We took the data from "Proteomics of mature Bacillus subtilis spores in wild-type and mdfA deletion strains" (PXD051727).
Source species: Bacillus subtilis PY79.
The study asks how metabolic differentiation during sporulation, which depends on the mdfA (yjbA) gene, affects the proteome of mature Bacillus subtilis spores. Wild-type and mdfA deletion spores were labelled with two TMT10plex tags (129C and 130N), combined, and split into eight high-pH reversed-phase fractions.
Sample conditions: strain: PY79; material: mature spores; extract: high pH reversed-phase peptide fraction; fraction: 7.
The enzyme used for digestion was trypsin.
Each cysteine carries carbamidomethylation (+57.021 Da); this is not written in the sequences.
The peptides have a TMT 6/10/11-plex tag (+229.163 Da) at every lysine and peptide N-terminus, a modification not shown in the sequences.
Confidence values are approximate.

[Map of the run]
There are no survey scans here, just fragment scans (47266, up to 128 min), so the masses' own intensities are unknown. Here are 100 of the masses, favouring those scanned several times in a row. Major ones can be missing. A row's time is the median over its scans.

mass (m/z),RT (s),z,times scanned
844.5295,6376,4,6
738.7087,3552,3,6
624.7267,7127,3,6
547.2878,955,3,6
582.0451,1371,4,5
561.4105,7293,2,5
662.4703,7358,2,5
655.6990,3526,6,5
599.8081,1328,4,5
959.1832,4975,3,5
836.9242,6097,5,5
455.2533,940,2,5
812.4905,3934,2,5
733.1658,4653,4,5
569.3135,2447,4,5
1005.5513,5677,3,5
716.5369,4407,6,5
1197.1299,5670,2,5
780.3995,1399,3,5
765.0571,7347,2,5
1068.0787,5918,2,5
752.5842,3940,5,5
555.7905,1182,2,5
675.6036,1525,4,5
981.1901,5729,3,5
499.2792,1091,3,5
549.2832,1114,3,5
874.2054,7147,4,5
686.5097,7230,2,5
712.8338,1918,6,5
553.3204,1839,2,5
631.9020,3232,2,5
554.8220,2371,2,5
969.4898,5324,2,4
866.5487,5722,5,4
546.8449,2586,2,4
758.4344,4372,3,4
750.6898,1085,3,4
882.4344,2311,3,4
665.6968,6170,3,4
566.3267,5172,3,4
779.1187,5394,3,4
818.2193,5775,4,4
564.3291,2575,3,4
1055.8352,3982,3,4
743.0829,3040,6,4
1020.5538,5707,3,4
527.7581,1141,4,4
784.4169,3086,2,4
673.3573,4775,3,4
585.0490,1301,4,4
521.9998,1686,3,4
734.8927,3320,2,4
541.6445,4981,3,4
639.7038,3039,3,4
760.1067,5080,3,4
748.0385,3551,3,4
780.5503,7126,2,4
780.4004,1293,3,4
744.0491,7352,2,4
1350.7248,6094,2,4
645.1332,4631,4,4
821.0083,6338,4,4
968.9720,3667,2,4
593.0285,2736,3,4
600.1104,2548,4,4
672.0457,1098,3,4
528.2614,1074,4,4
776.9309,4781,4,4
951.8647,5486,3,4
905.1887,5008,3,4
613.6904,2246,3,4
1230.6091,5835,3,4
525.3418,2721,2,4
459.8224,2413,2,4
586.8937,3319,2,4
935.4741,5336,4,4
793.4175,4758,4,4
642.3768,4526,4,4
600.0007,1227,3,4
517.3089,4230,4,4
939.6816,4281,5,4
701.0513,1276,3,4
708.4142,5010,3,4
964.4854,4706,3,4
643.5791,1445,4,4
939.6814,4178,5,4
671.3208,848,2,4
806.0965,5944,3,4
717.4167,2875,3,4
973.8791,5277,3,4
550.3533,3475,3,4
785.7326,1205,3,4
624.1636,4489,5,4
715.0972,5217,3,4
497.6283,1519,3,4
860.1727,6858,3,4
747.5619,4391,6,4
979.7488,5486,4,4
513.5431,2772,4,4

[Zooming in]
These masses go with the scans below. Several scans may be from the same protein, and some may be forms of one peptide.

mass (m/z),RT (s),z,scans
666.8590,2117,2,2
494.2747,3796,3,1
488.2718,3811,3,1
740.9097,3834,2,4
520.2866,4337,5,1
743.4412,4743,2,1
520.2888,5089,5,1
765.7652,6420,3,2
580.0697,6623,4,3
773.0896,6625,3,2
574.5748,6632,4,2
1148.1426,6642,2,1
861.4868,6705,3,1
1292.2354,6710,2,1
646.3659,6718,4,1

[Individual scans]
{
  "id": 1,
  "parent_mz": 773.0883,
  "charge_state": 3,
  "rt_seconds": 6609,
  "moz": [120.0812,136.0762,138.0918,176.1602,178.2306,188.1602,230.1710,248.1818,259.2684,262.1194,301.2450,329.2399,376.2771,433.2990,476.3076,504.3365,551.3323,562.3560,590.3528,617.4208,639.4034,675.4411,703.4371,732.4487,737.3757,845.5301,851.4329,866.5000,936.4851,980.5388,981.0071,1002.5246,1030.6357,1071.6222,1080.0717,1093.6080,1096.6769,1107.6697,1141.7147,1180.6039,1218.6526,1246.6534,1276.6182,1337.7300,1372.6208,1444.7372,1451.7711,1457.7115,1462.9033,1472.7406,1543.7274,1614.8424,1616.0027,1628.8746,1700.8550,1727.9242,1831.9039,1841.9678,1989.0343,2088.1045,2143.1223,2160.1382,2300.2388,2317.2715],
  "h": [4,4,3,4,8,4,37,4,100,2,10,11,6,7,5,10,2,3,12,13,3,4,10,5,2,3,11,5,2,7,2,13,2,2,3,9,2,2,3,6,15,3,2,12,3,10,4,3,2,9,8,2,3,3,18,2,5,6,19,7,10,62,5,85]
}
Best hit: VFNLYNPFPEIDIAGK + a sodium ion in place of a proton (+21.982 Da) (site open) [0.90]
Protein: Spore germination lipase LipC (lipC, P42969)
Marked peaks:
| m/z | ion |
|---|---|
| 120.0812 | imm. F |
| 136.0762 | imm. Y |
| 230.1710 | cleaved tag |
| 301.2450 | a1 |
| 329.2399 | b1 |
| 376.2771 | y1 |
| 433.2990 | y2 |
| 476.3076 | b2 |
| 504.3365 | y3 |
| 562.3560 | a3 |
| 590.3528 | b3 |
| 617.4208 | y4 |
| 675.4411 | a4 |
| 703.4371 | b4 |
| 732.4487 | y5 |
| 845.5301 | y6 |
| 866.5000 | b5 |
| 980.5388 | b6 |
| 1093.6080 | y8 |
| 1337.7300 | y10 |
| 1451.7711 | y11 |
| 1472.7406 | b10 |
| 1614.8424 | y12 |
| 1700.8550 | b12 |
| 1727.9242 | y13 |
| 1841.9678 | y14 |
| 1989.0343 | y15 |
| 2317.2715 | precursor |

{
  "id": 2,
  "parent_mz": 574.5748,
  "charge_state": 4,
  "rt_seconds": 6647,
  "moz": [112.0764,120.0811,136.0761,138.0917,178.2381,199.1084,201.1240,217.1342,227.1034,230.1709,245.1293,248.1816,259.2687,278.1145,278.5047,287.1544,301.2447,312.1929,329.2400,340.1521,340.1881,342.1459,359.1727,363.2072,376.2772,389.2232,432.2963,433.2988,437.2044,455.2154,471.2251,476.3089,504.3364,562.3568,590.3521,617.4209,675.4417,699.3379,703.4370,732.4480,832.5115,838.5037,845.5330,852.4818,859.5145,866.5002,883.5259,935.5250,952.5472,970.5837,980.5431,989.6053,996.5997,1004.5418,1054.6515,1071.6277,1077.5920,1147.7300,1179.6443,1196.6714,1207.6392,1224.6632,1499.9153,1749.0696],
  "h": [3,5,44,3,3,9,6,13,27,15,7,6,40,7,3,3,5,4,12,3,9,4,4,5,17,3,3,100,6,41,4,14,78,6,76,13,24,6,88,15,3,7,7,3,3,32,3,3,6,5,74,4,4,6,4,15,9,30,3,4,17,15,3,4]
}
Against scan 1, the neutral mass is about 21.97 Da lighter. The peaks in common include that scan's b5, b6, y1, y2, y3, y4, y5 and y6. Moved by the same mass: scan 1's y8 to 1071.6277.
Best hit: VFNLYNPFPEIDIAGK [0.99]
Protein: Spore germination lipase LipC (lipC, P42969)
Marked peaks:
| m/z | ion |
|---|---|
| 120.0811 | imm. F |
| 136.0761 | imm. Y |
| 199.1084 | int. PE-CO |
| 217.1342 | int. PF-CO |
| 227.1034 | int. PE |
| 230.1709 | cleaved tag |
| 245.1293 | int. PF |
| 278.1145 | int. YN |
| 301.2447 | a1 |
| 329.2400 | b1 |
| 340.1881 | int. PEI |
| 359.1727 | int. NPF |
| 376.2772 | y1 |
| 433.2988 | y2 |
| 455.2154 | int. PEID |
| 471.2251 | int. PFPE |
| 476.3089 | b2 |
| 504.3364 | y3 |
| 562.3568 | a3 |
| 590.3521 | b3 |
| 617.4209 | y4 |
| 675.4417 | a4 |
| 699.3379 | int. PFPEID |
| 703.4370 | b4 |
| 732.4480 | y5 |
| 838.5037 | a5 |
| 845.5330 | y6 |
| 866.5002 | b5 |
| 952.5472 | a6 |
| 980.5431 | b6 |
| 1071.6277 | y8 |
| 1077.5920 | b7 |
| 1196.6714 | a8 |
| 1207.6392 | b8-NH3 |
| 1224.6632 | b8 |

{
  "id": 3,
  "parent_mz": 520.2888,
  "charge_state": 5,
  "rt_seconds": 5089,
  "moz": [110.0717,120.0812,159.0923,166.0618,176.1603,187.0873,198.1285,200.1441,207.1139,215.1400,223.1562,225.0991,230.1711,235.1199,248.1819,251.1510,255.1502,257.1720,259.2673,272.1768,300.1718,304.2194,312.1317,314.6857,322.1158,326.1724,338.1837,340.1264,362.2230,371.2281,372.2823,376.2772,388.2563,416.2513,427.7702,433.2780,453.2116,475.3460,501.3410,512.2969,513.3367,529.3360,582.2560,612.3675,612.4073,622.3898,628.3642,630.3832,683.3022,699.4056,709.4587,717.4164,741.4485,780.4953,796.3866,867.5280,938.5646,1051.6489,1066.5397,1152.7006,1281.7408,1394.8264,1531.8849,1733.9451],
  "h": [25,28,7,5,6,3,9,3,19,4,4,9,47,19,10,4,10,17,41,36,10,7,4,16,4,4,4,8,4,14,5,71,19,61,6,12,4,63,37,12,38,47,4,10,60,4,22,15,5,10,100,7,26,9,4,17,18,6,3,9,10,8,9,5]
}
Best hit: WITSFN(+0.98)SHLETLASAPHVK [0.95]
Protein: Spore germination lipase LipC (lipC, P42969)
Marked peaks:
| m/z | ion |
|---|---|
| 110.0717 | imm. H |
| 120.0812 | imm. F |
| 159.0923 | imm. W |
| 215.1400 | int. IT |
| 223.1562 | int. HL-CO |
| 225.0991 | int. SH |
| 230.1711 | cleaved tag |
| 235.1199 | int. PH |
| 251.1510 | int. HL |
| 322.1158 | int. N(+0.98)SH-H2O |
| 338.1837 | int. SHL |
| 340.1264 | int. N(+0.98)SH |
| 376.2772 | y1 |
| 388.2563 | a1 |
| 416.2513 | b1 |
| 453.2116 | int. N(+0.98)SHL |
| 475.3460 | y2 |
| 501.3410 | a2 |
| 529.3360 | b2 |
| 612.3675 | b3-H2O |
| 612.4073 | y3 |
| 630.3832 | b3 |
| 699.4056 | b4-H2O |
| 709.4587 | y4 |
| 717.4164 | b4 |
| 780.4953 | y5 |
| 867.5280 | y6 |
| 938.5646 | y7 |
| 1051.6489 | y8 |
| 1066.5397 | b7 |
| 1152.7006 | y9 |
| 1281.7408 | y10 |
| 1394.8264 | y11 |
| 1531.8849 | y12 |
| 1733.9451 | y14 |

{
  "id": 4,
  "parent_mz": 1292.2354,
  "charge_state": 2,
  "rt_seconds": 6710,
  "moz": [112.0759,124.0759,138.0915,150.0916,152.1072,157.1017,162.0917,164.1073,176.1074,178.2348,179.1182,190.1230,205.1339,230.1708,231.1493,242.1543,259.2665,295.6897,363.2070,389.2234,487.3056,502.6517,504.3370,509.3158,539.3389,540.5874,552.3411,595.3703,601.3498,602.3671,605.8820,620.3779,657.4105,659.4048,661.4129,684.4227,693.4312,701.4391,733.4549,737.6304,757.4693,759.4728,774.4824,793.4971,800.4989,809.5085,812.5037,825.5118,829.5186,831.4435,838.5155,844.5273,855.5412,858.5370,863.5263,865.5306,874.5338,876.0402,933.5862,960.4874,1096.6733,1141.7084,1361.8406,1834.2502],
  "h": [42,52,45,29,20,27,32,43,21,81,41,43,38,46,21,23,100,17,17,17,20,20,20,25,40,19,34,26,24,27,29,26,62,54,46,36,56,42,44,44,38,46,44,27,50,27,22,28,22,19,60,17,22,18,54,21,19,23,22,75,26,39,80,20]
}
Best hit: SGLNTEEILGLLSYPYVQK as its M+1 isotope [0.60]
Protein: Spore germination lipase LipC (lipC, P42969), if the peptide is right
Marked peaks:
| m/z | ion |
|---|---|
| 230.1708 | cleaved tag |
| 487.3056 | b3 |
| 504.3370 | y2 |
| 601.3498 | b4 |
| 831.4435 | b6 |
| 863.5263 | y5 |
| 960.4874 | b7 |

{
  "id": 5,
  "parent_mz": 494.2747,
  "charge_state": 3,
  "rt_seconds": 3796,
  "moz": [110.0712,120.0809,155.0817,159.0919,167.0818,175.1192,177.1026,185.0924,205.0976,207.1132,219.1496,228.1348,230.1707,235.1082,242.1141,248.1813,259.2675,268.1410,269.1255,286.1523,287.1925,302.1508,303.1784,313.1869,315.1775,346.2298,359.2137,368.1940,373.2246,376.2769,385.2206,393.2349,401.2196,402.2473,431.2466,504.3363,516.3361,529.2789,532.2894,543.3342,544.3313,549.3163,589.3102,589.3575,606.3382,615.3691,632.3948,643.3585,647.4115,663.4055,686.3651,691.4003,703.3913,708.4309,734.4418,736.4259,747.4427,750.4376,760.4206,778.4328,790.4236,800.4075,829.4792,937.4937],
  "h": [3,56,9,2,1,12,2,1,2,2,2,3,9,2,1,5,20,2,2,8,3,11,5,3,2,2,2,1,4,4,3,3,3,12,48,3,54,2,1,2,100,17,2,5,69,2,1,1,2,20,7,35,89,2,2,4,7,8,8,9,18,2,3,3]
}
Best hit: GSGLFSPGFVQR [0.99]
Protein: Spore germination lipase LipC (lipC, P42969)
Marked peaks:
| m/z | ion |
|---|---|
| 120.0809 | imm. F |
| 155.0817 | int. PG |
| 167.0818 | int. SP-H2O |
| 175.1192 | y1 |
| 177.1026 | int. GF-CO |
| 185.0924 | int. SP |
| 205.0976 | int. GF |
| 207.1132 | int. FS-CO |
| 228.1348 | int. VQ |
| 230.1707 | cleaved tag |
| 235.1082 | int. FS |
| 242.1141 | int. SPG |
| 286.1523 | y2-NH3 |
| 287.1925 | b1 |
| 302.1508 | int. PGF |
| 303.1784 | y2 |
| 346.2298 | a2 |
| 385.2206 | y3-NH3 |
| 401.2196 | int. PGFV |
| 402.2473 | y3 |
| 431.2466 | b3 |
| 516.3361 | a4 |
| 529.2789 | int. PGFVQ |
| 532.2894 | y4-NH3 |
| 544.3313 | b4 |
| 549.3163 | y4 |
| 589.3102 | y5-NH3 |
| 606.3382 | y5 |
| 663.4055 | a5 |
| 686.3651 | y6-NH3 |
| 691.4003 | b5 |
| 703.3913 | y6 |
| 750.4376 | a6 |
| 760.4206 | b6-H2O |
| 778.4328 | b6 |
| 790.4236 | y7 |
| 937.4937 | y8 |

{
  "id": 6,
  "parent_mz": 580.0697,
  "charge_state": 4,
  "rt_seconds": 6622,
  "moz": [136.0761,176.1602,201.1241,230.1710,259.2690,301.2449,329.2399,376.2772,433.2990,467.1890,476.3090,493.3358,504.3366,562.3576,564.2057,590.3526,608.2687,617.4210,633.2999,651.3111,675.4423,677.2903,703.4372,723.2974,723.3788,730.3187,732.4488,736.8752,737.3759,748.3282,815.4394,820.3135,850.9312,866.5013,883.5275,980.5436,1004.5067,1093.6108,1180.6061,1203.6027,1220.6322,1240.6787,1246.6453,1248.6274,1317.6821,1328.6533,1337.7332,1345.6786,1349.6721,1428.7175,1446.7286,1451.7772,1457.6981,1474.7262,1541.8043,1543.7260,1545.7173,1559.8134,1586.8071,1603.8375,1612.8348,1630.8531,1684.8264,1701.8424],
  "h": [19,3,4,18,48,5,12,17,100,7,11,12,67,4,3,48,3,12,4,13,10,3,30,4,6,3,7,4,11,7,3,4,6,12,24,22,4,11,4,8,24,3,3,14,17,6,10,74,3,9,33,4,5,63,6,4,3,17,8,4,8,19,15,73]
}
The same neutral mass as scan 1, in a different charge state and at about the same time. The peaks in common include scan 1's y1, y2, y3, y4, y5, y8, y10 and y11.
Best hit: VFNLYNPFPEIDIAGK and a sodium ion in place of a proton (+21.982 Da), position not fixed by the fragments [0.90]
Protein: Spore germination lipase LipC (lipC, P42969)
Marked peaks:
| m/z | ion |
|---|---|
| 136.0761 | imm. Y |
| 230.1710 | cleaved tag |
| 301.2449 | a1 |
| 329.2399 | b1 |
| 376.2772 | y1 |
| 433.2990 | y2 |
| 476.3090 | b2 |
| 504.3366 | y3 |
| 562.3576 | a3 |
| 590.3526 | b3 |
| 617.4210 | y4 |
| 675.4423 | a4 |
| 703.4372 | b4 |
| 732.4488 | y5 |
| 866.5013 | b5 |
| 980.5436 | b6 |
| 1093.6108 | y8 |
| 1240.6787 | y9 |
| 1337.7332 | y10 |
| 1451.7772 | y11 |

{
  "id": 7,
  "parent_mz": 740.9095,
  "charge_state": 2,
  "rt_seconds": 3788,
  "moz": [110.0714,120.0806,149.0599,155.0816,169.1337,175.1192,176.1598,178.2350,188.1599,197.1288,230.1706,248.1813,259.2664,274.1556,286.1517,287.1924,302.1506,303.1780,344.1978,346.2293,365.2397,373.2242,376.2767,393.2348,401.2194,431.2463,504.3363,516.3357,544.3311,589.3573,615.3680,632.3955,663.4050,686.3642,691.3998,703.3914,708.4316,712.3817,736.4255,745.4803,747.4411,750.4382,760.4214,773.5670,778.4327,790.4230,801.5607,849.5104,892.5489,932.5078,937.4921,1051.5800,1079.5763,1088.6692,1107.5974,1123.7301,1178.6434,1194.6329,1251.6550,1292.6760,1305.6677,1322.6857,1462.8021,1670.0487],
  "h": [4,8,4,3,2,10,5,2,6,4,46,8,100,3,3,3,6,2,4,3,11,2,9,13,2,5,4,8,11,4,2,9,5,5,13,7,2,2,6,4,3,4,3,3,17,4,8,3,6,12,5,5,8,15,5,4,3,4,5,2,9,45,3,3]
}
The same neutral mass as scan 5, in a different charge state and at about the same time. Shared peaks include that scan's b4, b5, b6, y1, y2, y6, y7 and y8.
Best hit: GSGLFSPGFVQR [0.99]
Protein: Spore germination lipase LipC (lipC, P42969)
Marked peaks:
| m/z | ion |
|---|---|
| 120.0806 | imm. F |
| 175.1192 | y1 |
| 230.1706 | cleaved tag |
| 286.1517 | y2-NH3 |
| 287.1924 | b1 |
| 302.1506 | int. PGF |
| 303.1780 | y2 |
| 346.2293 | a2 |
| 401.2194 | int. PGFV |
| 431.2463 | b3 |
| 516.3357 | a4 |
| 544.3311 | b4 |
| 663.4050 | a5 |
| 686.3642 | y6-NH3 |
| 691.3998 | b5 |
| 703.3914 | y6 |
| 750.4382 | a6 |
| 760.4214 | b6-H2O |
| 778.4327 | b6 |
| 790.4230 | y7 |
| 932.5078 | b8 |
| 937.4921 | y8 |
| 1051.5800 | a9 |
| 1079.5763 | b9 |
| 1107.5974 | y10 |
| 1178.6434 | b10 |
| 1194.6329 | y11 |

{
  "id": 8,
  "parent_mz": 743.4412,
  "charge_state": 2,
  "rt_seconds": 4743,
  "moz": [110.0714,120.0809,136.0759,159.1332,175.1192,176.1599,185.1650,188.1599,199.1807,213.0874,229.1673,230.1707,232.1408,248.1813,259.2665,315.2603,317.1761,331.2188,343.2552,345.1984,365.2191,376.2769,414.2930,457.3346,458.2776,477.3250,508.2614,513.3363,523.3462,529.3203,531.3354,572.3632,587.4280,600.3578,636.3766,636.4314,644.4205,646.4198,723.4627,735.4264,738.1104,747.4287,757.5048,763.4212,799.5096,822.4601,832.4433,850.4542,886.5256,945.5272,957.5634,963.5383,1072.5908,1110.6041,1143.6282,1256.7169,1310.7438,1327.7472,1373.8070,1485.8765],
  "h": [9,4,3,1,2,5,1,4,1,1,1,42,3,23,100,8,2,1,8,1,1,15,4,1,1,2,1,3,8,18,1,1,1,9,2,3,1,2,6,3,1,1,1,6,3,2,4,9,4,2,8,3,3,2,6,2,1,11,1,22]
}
Best hit: IADAYSIFK [0.99]
Protein: Spore germination lipase LipC (lipC, P42969)
Marked peaks:
| m/z | ion |
|---|---|
| 120.0809 | imm. F |
| 136.0759 | imm. Y |
| 230.1707 | cleaved tag |
| 315.2603 | a1 |
| 343.2552 | b1 |
| 376.2769 | y1 |
| 414.2930 | b2 |
| 523.3462 | y2 |
| 529.3203 | b3 |
| 572.3632 | a4 |
| 600.3578 | b4 |
| 636.4314 | y3 |
| 723.4627 | y4 |
| 735.4264 | a5 |
| 763.4212 | b5 |
| 822.4601 | a6 |
| 832.4433 | b6-H2O |
| 850.4542 | b6 |
| 886.5256 | y5 |
| 945.5272 | b7-H2O |
| 957.5634 | y6 |
| 963.5383 | b7 |
| 1072.5908 | y7 |
| 1110.6041 | b8 |
| 1143.6282 | y8 |
| 1485.8765 | precursor |

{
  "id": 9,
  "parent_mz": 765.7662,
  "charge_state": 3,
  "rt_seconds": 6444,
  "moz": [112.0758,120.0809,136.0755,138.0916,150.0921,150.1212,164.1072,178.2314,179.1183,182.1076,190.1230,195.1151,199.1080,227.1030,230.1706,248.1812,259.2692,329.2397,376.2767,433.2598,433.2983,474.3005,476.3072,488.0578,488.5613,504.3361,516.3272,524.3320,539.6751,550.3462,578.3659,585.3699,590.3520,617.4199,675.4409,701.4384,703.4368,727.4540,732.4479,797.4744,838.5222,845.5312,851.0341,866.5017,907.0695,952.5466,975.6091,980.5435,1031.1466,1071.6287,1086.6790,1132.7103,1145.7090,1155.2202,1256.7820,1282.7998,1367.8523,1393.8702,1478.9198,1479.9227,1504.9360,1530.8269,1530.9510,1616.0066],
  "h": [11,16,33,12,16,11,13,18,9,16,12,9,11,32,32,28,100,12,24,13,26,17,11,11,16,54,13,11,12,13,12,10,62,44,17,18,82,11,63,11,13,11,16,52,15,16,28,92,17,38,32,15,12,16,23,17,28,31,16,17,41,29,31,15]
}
Same neutral mass as scan 2, in a different charge state, but 3 min earlier. The peaks in common include scan 2's b6, y1, y2, y3, y4, y5, y6 and y8.
Best hit: VFNLYNPFPEIDIAGK [0.99]
Protein: Spore germination lipase LipC (lipC, P42969)
Marked peaks:
| m/z | ion |
|---|---|
| 120.0809 | imm. F |
| 136.0755 | imm. Y |
| 230.1706 | cleaved tag |
| 329.2397 | b1 |
| 376.2767 | y1 |
| 433.2983 | y2 |
| 476.3072 | b2 |
| 504.3361 | y3 |
| 590.3520 | b3 |
| 617.4199 | y4 |
| 675.4409 | a4 |
| 703.4368 | b4 |
| 732.4479 | y5 |
| 845.5312 | y6 |
| 866.5017 | b5 |
| 952.5466 | a6 |
| 980.5435 | b6 |
| 1071.6287 | y8 |

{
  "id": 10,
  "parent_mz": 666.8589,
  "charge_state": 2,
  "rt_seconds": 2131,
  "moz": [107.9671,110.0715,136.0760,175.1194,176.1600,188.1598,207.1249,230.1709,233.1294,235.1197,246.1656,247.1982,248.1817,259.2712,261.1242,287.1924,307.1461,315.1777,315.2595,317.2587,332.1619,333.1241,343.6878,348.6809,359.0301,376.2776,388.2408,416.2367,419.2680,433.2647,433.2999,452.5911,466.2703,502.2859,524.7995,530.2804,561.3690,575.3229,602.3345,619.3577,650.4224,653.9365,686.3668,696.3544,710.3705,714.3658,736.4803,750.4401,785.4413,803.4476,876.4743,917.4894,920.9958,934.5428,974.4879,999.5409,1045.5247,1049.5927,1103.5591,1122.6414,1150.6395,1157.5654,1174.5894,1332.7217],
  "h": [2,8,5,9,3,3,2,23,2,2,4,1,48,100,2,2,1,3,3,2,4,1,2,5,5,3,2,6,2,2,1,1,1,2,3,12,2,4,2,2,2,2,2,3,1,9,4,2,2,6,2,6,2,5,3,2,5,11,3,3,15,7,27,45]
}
Best hit: GENPSPYAIR [0.99]
Protein: Spore germination lipase LipC (lipC, P42969)
Marked peaks:
| m/z | ion |
|---|---|
| 136.0760 | imm. Y |
| 175.1194 | y1 |
| 230.1709 | cleaved tag |
| 287.1924 | b1 |
| 388.2408 | a2 |
| 416.2367 | b2 |
| 502.2859 | a3 |
| 530.2804 | b3 |
| 602.3345 | y5-NH3 |
| 619.3577 | y5 |
| 686.3668 | a5 |
| 696.3544 | b5-H2O |
| 714.3658 | b5 |
| 785.4413 | y7-H2O |
| 803.4476 | y7 |
| 917.4894 | y8 |
| 974.4879 | b7 |
| 1045.5247 | b8 |
| 1332.7217 | precursor |

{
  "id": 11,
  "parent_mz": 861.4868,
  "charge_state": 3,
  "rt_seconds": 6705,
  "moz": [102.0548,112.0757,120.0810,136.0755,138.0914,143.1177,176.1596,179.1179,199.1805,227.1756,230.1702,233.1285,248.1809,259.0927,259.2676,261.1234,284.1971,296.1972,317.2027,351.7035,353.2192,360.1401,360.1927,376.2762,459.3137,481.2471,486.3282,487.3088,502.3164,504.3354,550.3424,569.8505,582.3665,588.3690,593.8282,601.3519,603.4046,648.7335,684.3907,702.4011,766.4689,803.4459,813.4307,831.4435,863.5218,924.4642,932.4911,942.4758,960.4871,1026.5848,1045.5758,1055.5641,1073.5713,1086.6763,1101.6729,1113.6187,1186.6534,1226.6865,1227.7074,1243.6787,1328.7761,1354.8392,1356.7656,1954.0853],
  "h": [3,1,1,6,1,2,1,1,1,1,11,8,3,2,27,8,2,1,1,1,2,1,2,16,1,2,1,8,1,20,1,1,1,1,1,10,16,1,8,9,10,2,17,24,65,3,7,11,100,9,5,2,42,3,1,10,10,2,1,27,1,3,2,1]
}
Best hit: SGLNTEEILGLLSYPYVQK [0.99]
Protein: Spore germination lipase LipC (lipC, P42969)
Marked peaks:
| m/z | ion |
|---|---|
| 102.0548 | imm. E |
| 136.0755 | imm. Y |
| 199.1805 | int. IL-CO |
| 227.1756 | int. IL |
| 230.1702 | cleaved tag |
| 233.1285 | int. YP-CO |
| 259.0927 | int. EE |
| 261.1234 | int. YP |
| 284.1971 | int. ILG |
| 317.2027 | b1 |
| 360.1401 | int. TEE |
| 360.1927 | int. PYV |
| 376.2762 | y1 |
| 459.3137 | a3 |
| 486.3282 | y2-H2O |
| 487.3088 | b3 |
| 504.3354 | y2 |
| 601.3519 | b4 |
| 603.4046 | y3 |
| 684.3907 | b5-H2O |
| 702.4011 | b5 |
| 766.4689 | y4 |
| 803.4459 | a6 |
| 813.4307 | b6-H2O |
| 831.4435 | b6 |
| 863.5218 | y5 |
| 932.4911 | a7 |
| 942.4758 | b7-H2O |
| 960.4871 | b7 |
| 1026.5848 | y6 |
| 1045.5758 | a8 |
| 1055.5641 | b8-H2O |
| 1073.5713 | b8 |
| 1113.6187 | y7 |
| 1186.6534 | b9 |
| 1243.6787 | b10 |
| 1356.7656 | b11 |

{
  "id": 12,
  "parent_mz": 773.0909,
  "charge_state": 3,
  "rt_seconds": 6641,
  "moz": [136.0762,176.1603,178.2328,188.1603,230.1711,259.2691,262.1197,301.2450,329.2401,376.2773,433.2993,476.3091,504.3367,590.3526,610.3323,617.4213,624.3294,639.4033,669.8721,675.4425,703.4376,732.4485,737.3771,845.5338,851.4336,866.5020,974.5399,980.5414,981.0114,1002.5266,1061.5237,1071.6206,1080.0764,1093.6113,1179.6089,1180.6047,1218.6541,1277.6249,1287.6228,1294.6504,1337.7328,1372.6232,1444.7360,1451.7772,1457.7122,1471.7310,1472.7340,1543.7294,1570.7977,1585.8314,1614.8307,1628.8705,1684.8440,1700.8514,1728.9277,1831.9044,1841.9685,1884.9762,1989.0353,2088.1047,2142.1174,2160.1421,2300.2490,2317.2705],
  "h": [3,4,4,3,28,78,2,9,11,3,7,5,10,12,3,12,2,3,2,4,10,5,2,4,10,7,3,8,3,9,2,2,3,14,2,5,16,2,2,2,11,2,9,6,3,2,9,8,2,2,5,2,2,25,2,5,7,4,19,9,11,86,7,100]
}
The same neutral mass as scan 6, in a different charge state and at about the same time. Recurring here: that scan's y1, y2, y3, y4, y5, y8, y10 and y11.
Best hit: VFNLYNPFPEIDIAGK with a sodium ion in place of a proton (+21.982 Da); the site is not settled [0.90]
Protein: Spore germination lipase LipC (lipC, P42969)
Marked peaks:
| m/z | ion |
|---|---|
| 136.0762 | imm. Y |
| 230.1711 | cleaved tag |
| 301.2450 | a1 |
| 329.2401 | b1 |
| 376.2773 | y1 |
| 433.2993 | y2 |
| 476.3091 | b2 |
| 504.3367 | y3 |
| 590.3526 | b3 |
| 617.4213 | y4 |
| 675.4425 | a4 |
| 703.4376 | b4 |
| 732.4485 | y5 |
| 845.5338 | y6 |
| 866.5020 | b5 |
| 980.5414 | b6 |
| 1093.6113 | y8 |
| 1337.7328 | y10 |
| 1451.7772 | y11 |
| 1472.7340 | b10 |
| 1585.8314 | b11 |
| 1614.8307 | y12 |
| 1700.8514 | b12 |
| 1841.9685 | y14 |
| 1884.9762 | b14 |
| 1989.0353 | y15 |
| 2317.2705 | precursor |

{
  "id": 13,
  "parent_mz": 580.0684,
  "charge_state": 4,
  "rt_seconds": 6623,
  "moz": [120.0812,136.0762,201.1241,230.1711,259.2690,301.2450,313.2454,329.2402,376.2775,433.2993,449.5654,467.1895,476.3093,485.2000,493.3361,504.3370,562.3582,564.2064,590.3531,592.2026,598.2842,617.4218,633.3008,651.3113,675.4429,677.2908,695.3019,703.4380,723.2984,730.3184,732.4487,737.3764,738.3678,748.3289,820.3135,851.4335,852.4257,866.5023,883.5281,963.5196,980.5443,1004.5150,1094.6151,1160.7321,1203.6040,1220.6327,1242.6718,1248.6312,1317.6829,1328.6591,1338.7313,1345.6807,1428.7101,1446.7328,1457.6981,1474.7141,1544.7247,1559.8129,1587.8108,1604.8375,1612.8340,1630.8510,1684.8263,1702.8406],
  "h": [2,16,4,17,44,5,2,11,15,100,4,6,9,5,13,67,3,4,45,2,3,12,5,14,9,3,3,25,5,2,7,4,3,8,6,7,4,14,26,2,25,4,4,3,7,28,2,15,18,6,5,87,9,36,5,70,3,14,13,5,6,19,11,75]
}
Same neutral mass as scan 1, at another charge and at about the same time. Shared peaks include that scan's b4, b5, b6, y1, y2, y3, y4 and y5.
Best hit: VFNLYNPFPEIDIAGK + a sodium ion in place of a proton (+21.982 Da) (site open) [0.90]
Protein: Spore germination lipase LipC (lipC, P42969)
Marked peaks:
| m/z | ion |
|---|---|
| 120.0812 | imm. F |
| 136.0762 | imm. Y |
| 230.1711 | cleaved tag |
| 301.2450 | a1 |
| 329.2402 | b1 |
| 376.2775 | y1 |
| 433.2993 | y2 |
| 476.3093 | b2 |
| 504.3370 | y3 |
| 562.3582 | a3 |
| 590.3531 | b3 |
| 617.4218 | y4 |
| 675.4429 | a4 |
| 703.4380 | b4 |
| 732.4487 | y5 |
| 866.5023 | b5 |
| 963.5196 | b6-NH3 |
| 980.5443 | b6 |

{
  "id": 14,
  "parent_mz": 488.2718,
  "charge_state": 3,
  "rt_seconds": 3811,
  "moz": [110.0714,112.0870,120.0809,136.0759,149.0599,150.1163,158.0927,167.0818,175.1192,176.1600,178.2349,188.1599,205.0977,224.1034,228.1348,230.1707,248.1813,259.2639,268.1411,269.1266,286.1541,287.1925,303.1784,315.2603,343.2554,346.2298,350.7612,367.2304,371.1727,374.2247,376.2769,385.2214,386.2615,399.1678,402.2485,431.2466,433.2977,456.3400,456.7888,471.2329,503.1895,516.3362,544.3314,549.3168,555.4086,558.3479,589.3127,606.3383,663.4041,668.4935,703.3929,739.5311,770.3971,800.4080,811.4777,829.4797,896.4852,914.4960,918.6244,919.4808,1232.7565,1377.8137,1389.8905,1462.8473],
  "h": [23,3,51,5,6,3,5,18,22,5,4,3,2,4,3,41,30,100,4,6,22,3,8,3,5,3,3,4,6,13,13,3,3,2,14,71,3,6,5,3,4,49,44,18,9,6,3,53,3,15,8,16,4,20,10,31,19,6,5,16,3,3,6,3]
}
Relative to scan 5, the neutral mass is about 18.01 Da lighter. The peaks in common include that scan's b3, b4, y1, y2, y3, y4, y5 and y6. Moved by the same mass: that scan's y8 to 919.4808.
Best hit: GSGLFS(-18.01)PGFVQR [0.90]
Protein: Spore germination lipase LipC (lipC, P42969)
Marked peaks:
| m/z | ion |
|---|---|
| 112.0870 | imm. R-NH3 |
| 120.0809 | imm. F |
| 158.0927 | y1-NH3 |
| 167.0818 | int. S(-18.01)P |
| 175.1192 | y1 |
| 205.0977 | int. GF |
| 224.1034 | int. S(-18.01)PG |
| 228.1348 | int. VQ |
| 230.1707 | cleaved tag |
| 286.1541 | y2-NH3 |
| 287.1925 | b1 |
| 303.1784 | y2 |
| 346.2298 | a2 |
| 371.1727 | int. FS(-18.01)PG |
| 374.2247 | b2 |
| 385.2214 | y3-NH3 |
| 402.2485 | y3 |
| 431.2466 | b3 |
| 516.3362 | a4 |
| 544.3314 | b4 |
| 549.3168 | y4 |
| 589.3127 | y5-NH3 |
| 606.3383 | y5 |
| 703.3929 | y6 |
| 896.4852 | b8-H2O |
| 914.4960 | b8 |
| 919.4808 | y8 |

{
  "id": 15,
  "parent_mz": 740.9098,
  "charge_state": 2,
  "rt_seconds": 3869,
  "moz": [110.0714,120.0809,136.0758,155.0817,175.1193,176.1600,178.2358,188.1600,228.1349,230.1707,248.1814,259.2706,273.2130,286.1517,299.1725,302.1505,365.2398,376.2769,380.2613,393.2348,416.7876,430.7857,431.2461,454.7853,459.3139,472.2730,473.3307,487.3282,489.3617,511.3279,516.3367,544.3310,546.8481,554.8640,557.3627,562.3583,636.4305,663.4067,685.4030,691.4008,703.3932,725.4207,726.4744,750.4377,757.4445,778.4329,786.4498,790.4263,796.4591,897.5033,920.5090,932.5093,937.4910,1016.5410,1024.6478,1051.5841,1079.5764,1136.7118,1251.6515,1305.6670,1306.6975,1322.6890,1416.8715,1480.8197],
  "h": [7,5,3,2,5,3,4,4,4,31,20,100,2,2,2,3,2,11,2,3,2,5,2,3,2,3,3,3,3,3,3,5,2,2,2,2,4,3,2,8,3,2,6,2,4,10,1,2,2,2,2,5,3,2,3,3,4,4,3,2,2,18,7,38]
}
Same precursor as scan 7. Recurring here: that scan's b5, b6, b8, b9, y1, y6, y7 and y8.
Best hit: GSGLFSPGFVQR [0.90]
Protein: Spore germination lipase LipC (lipC, P42969)
Marked peaks:
| m/z | ion |
|---|---|
| 120.0809 | imm. F |
| 175.1193 | y1 |
| 230.1707 | cleaved tag |
| 286.1517 | y2-NH3 |
| 431.2461 | b3 |
| 516.3367 | a4 |
| 544.3310 | b4 |
| 663.4067 | a5 |
| 691.4008 | b5 |
| 703.3932 | y6 |
| 750.4377 | a6 |
| 778.4329 | b6 |
| 790.4263 | y7 |
| 932.5093 | b8 |
| 937.4910 | y8 |
| 1051.5841 | a9 |
| 1079.5764 | b9 |
| 1306.6975 | b11 |
| 1480.8197 | precursor |

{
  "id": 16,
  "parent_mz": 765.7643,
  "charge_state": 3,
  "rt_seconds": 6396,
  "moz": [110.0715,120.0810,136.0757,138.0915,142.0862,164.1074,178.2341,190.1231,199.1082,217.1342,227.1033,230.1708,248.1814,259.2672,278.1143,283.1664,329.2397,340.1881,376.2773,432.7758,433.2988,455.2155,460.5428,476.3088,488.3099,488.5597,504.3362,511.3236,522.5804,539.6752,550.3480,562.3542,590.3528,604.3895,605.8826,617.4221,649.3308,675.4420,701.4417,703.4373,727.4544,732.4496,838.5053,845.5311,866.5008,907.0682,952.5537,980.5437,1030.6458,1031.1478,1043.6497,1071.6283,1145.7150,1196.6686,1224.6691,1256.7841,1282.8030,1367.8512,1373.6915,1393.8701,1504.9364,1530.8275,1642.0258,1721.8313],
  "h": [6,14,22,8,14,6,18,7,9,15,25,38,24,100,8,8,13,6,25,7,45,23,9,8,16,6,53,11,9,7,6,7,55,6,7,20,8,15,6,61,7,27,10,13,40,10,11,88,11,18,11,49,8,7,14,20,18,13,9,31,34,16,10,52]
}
The same neutral mass as scan 2, in a different charge state, but 4 min earlier. Recurring here: scan 2's b8, y1, y2, y3, y4, y5, y6 and y8.
Best hit: VFNLYNPFPEIDIAGK [0.99]
Protein: Spore germination lipase LipC (lipC, P42969)
Marked peaks:
| m/z | ion |
|---|---|
| 120.0810 | imm. F |
| 136.0757 | imm. Y |
| 199.1082 | int. PE-CO |
| 227.1033 | int. PE |
| 230.1708 | cleaved tag |
| 278.1143 | int. YN |
| 329.2397 | b1 |
| 340.1881 | int. PEI |
| 376.2773 | y1 |
| 433.2988 | y2 |
| 455.2155 | int. PEID |
| 476.3088 | b2 |
| 504.3362 | y3 |
| 562.3542 | a3 |
| 590.3528 | b3 |
| 617.4221 | y4 |
| 675.4420 | a4 |
| 703.4373 | b4 |
| 732.4496 | y5 |
| 838.5053 | a5 |
| 845.5311 | y6 |
| 866.5008 | b5 |
| 952.5537 | a6 |
| 980.5437 | b6 |
| 1071.6283 | y8 |
| 1196.6686 | a8 |
| 1224.6691 | b8 |

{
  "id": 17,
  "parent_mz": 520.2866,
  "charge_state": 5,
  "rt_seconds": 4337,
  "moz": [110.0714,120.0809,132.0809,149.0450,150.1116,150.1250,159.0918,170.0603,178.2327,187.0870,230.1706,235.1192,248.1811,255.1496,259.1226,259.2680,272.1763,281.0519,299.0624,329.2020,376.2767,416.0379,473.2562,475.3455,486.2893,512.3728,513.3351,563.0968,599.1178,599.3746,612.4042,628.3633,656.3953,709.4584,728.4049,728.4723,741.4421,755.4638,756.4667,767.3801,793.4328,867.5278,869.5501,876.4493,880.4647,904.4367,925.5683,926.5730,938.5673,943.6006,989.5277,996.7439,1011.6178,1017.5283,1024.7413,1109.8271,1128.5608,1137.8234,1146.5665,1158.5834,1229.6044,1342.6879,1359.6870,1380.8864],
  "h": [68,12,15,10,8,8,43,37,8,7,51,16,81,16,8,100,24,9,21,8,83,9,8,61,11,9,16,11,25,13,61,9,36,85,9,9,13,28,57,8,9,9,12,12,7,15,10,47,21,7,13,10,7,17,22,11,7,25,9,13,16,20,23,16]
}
The same precursor as scan 3, but 13 min earlier. Recurring here: scan 3's y1, y2, y3, y4, y6 and y7.
Best hit: WITSFN(+0.98)SHLETLASAPHVK [0.70]
Protein: Spore germination lipase LipC (lipC, P42969), if the peptide is right
Marked peaks:
| m/z | ion |
|---|---|
| 110.0714 | imm. H |
| 120.0809 | imm. F |
| 159.0918 | imm. W |
| 230.1706 | cleaved tag |
| 376.2767 | y1 |
| 475.3455 | y2 |
| 612.4042 | y3 |
| 709.4584 | y4 |
| 867.5278 | y6 |
| 938.5673 | y7 |

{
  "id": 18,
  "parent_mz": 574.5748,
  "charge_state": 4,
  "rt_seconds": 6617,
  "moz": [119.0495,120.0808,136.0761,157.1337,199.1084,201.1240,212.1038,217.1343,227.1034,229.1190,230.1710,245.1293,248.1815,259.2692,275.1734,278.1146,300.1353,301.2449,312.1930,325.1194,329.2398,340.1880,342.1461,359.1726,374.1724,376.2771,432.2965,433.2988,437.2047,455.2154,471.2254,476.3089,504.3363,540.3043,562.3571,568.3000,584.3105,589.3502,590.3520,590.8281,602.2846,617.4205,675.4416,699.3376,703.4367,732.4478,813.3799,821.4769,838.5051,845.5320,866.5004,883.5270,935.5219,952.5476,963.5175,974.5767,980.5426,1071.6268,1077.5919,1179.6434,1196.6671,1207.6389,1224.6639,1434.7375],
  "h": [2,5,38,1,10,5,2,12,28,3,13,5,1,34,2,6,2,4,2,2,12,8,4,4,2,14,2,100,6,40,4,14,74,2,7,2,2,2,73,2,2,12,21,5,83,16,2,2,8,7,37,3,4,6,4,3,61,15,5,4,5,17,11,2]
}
Same precursor as scan 2. The peaks in common include that scan's b8, y1, y2, y3, y4, y5, y6 and y8.
Best hit: VFNLYNPFPEIDIAGK [0.99]
Protein: Spore germination lipase LipC (lipC, P42969)
Marked peaks:
| m/z | ion |
|---|---|
| 120.0808 | imm. F |
| 136.0761 | imm. Y |
| 199.1084 | int. PE-CO |
| 201.1240 | int. ID-CO |
| 212.1038 | int. NP |
| 217.1343 | int. PF-CO |
| 227.1034 | int. PE |
| 229.1190 | int. ID |
| 230.1710 | cleaved tag |
| 245.1293 | int. PF |
| 278.1146 | int. YN |
| 301.2449 | a1 |
| 329.2398 | b1 |
| 340.1880 | int. PEI |
| 359.1726 | int. NPF |
| 374.1724 | int. FPE |
| 376.2771 | y1 |
| 433.2988 | y2 |
| 455.2154 | int. PEID |
| 471.2254 | int. PFPE |
| 476.3089 | b2 |
| 504.3363 | y3 |
| 562.3571 | a3 |
| 568.3000 | int. PEIDI |
| 584.3105 | int. PFPEI |
| 590.3520 | b3 |
| 617.4205 | y4 |
| 675.4416 | a4 |
| 699.3376 | int. PFPEID |
| 703.4367 | b4 |
| 732.4478 | y5 |
| 838.5051 | a5 |
| 845.5320 | y6 |
| 866.5004 | b5 |
| 952.5476 | a6 |
| 963.5175 | b6-NH3 |
| 974.5767 | y7 |
| 980.5426 | b6 |
| 1071.6268 | y8 |
| 1077.5919 | b7 |
| 1196.6671 | a8 |
| 1207.6389 | b8-NH3 |
| 1224.6639 | b8 |

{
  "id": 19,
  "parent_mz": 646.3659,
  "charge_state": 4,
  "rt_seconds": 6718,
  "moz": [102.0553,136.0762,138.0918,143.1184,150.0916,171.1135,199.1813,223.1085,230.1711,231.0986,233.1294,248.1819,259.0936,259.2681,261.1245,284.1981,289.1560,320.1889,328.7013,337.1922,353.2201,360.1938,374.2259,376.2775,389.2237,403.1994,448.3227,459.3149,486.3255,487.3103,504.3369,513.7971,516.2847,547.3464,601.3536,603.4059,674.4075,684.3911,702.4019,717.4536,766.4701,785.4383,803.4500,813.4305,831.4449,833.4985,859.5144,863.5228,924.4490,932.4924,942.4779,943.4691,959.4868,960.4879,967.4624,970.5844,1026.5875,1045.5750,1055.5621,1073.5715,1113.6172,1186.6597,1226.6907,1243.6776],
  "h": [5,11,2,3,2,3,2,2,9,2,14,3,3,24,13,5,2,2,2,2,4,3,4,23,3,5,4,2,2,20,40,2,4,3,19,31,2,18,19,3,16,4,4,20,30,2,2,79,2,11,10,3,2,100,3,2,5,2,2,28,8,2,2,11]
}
Same neutral mass as scan 11, at another charge and at about the same time. The peaks in common include that scan's b10, y1, y2, y3, y4, y5, y6 and y7.
Best hit: SGLNTEEILGLLSYPYVQK [0.99]
Protein: Spore germination lipase LipC (lipC, P42969)
Marked peaks:
| m/z | ion |
|---|---|
| 102.0553 | imm. E |
| 136.0762 | imm. Y |
| 143.1184 | int. GL-CO |
| 171.1135 | int. GL |
| 230.1711 | cleaved tag |
| 231.0986 | int. TE |
| 233.1294 | int. YP-CO |
| 259.0936 | int. EE |
| 261.1245 | int. YP |
| 284.1981 | int. ILG |
| 360.1938 | int. PYV |
| 374.2259 | b2 |
| 376.2775 | y1 |
| 459.3149 | a3 |
| 486.3255 | y2-H2O |
| 487.3103 | b3 |
| 504.3369 | y2 |
| 513.7971 | y6++ |
| 601.3536 | b4 |
| 603.4059 | y3 |
| 674.4075 | a5 |
| 684.3911 | b5-H2O |
| 702.4019 | b5 |
| 766.4701 | y4 |
| 803.4500 | a6 |
| 813.4305 | b6-H2O |
| 831.4449 | b6 |
| 863.5228 | y5 |
| 932.4924 | a7 |
| 942.4779 | b7-H2O |
| 943.4691 | b7-NH3 |
| 960.4879 | b7 |
| 1026.5875 | y6 |
| 1045.5750 | a8 |
| 1055.5621 | b8-H2O |
| 1073.5715 | b8 |
| 1113.6172 | y7 |
| 1186.6597 | b9 |
| 1243.6776 | b10 |

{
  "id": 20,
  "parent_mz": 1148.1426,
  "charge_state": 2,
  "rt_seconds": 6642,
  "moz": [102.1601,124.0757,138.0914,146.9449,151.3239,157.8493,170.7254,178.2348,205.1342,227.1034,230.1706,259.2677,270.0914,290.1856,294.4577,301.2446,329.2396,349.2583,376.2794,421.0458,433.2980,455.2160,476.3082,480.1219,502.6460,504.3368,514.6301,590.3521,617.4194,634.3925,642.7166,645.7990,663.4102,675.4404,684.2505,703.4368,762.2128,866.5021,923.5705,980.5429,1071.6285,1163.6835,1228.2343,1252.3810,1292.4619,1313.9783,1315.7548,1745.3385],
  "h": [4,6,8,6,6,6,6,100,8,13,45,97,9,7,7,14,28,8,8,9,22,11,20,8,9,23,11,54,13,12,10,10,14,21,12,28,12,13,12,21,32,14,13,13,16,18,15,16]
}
Same neutral mass as scan 16, in a different charge state, but 4 min later. Recurring here: scan 16's b4, b5, b6, y1, y2, y3, y4 and y8.
Best hit: VFNLYNPFPEIDIAGK [0.99]
Protein: Spore germination lipase LipC (lipC, P42969)
Marked peaks:
| m/z | ion |
|---|---|
| 230.1706 | cleaved tag |
| 301.2446 | a1 |
| 329.2396 | b1 |
| 376.2794 | y1 |
| 433.2980 | y2 |
| 455.2160 | int. PEID |
| 476.3082 | b2 |
| 504.3368 | y3 |
| 590.3521 | b3 |
| 617.4194 | y4 |
| 675.4404 | a4 |
| 703.4368 | b4 |
| 866.5021 | b5 |
| 980.5429 | b6 |
| 1071.6285 | y8 |
| 1315.7548 | y10 |

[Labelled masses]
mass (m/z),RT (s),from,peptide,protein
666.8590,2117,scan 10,GENPSPYAIR,lipC
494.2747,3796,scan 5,GSGLFSPGFVQR,lipC
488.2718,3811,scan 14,GSGLFS(-18.01)PGFVQR,lipC
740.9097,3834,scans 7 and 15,GSGLFSPGFVQR,lipC
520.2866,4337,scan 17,WITSFN(+0.98)SHLETLASAPHVK (uncertain),"lipC, if the peptide is right"
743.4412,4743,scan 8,IADAYSIFK,lipC
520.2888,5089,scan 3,WITSFN(+0.98)SHLETLASAPHVK,lipC
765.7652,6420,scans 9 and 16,VFNLYNPFPEIDIAGK,lipC
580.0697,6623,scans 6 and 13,"VFNLYNPFPEIDIAGK, carrying a sodium ion in place of a proton (+21.982 Da) at an undetermined site",lipC
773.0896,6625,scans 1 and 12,"VFNLYNPFPEIDIAGK plus a sodium ion in place of a proton (+21.982 Da), site not determined",lipC
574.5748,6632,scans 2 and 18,VFNLYNPFPEIDIAGK,lipC
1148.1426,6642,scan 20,VFNLYNPFPEIDIAGK,lipC
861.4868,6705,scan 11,SGLNTEEILGLLSYPYVQK,lipC
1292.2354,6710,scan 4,SGLNTEEILGLLSYPYVQK as its M+1 isotope (uncertain),"lipC, if the peptide is right"
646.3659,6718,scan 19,SGLNTEEILGLLSYPYVQK,lipC

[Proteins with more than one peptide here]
- Scans 1, 2, 3, 5, 6, 7, 8, 9, 10, 11, 12, 13, 14, 15, 16, 18, 19 and 20: 6 peptides of Spore germination lipase LipC (lipC, P42969). These scans cover residues 17-28, 49-67 and 123-176 of its 213 residues. Scans 4 and 17 may belong here too.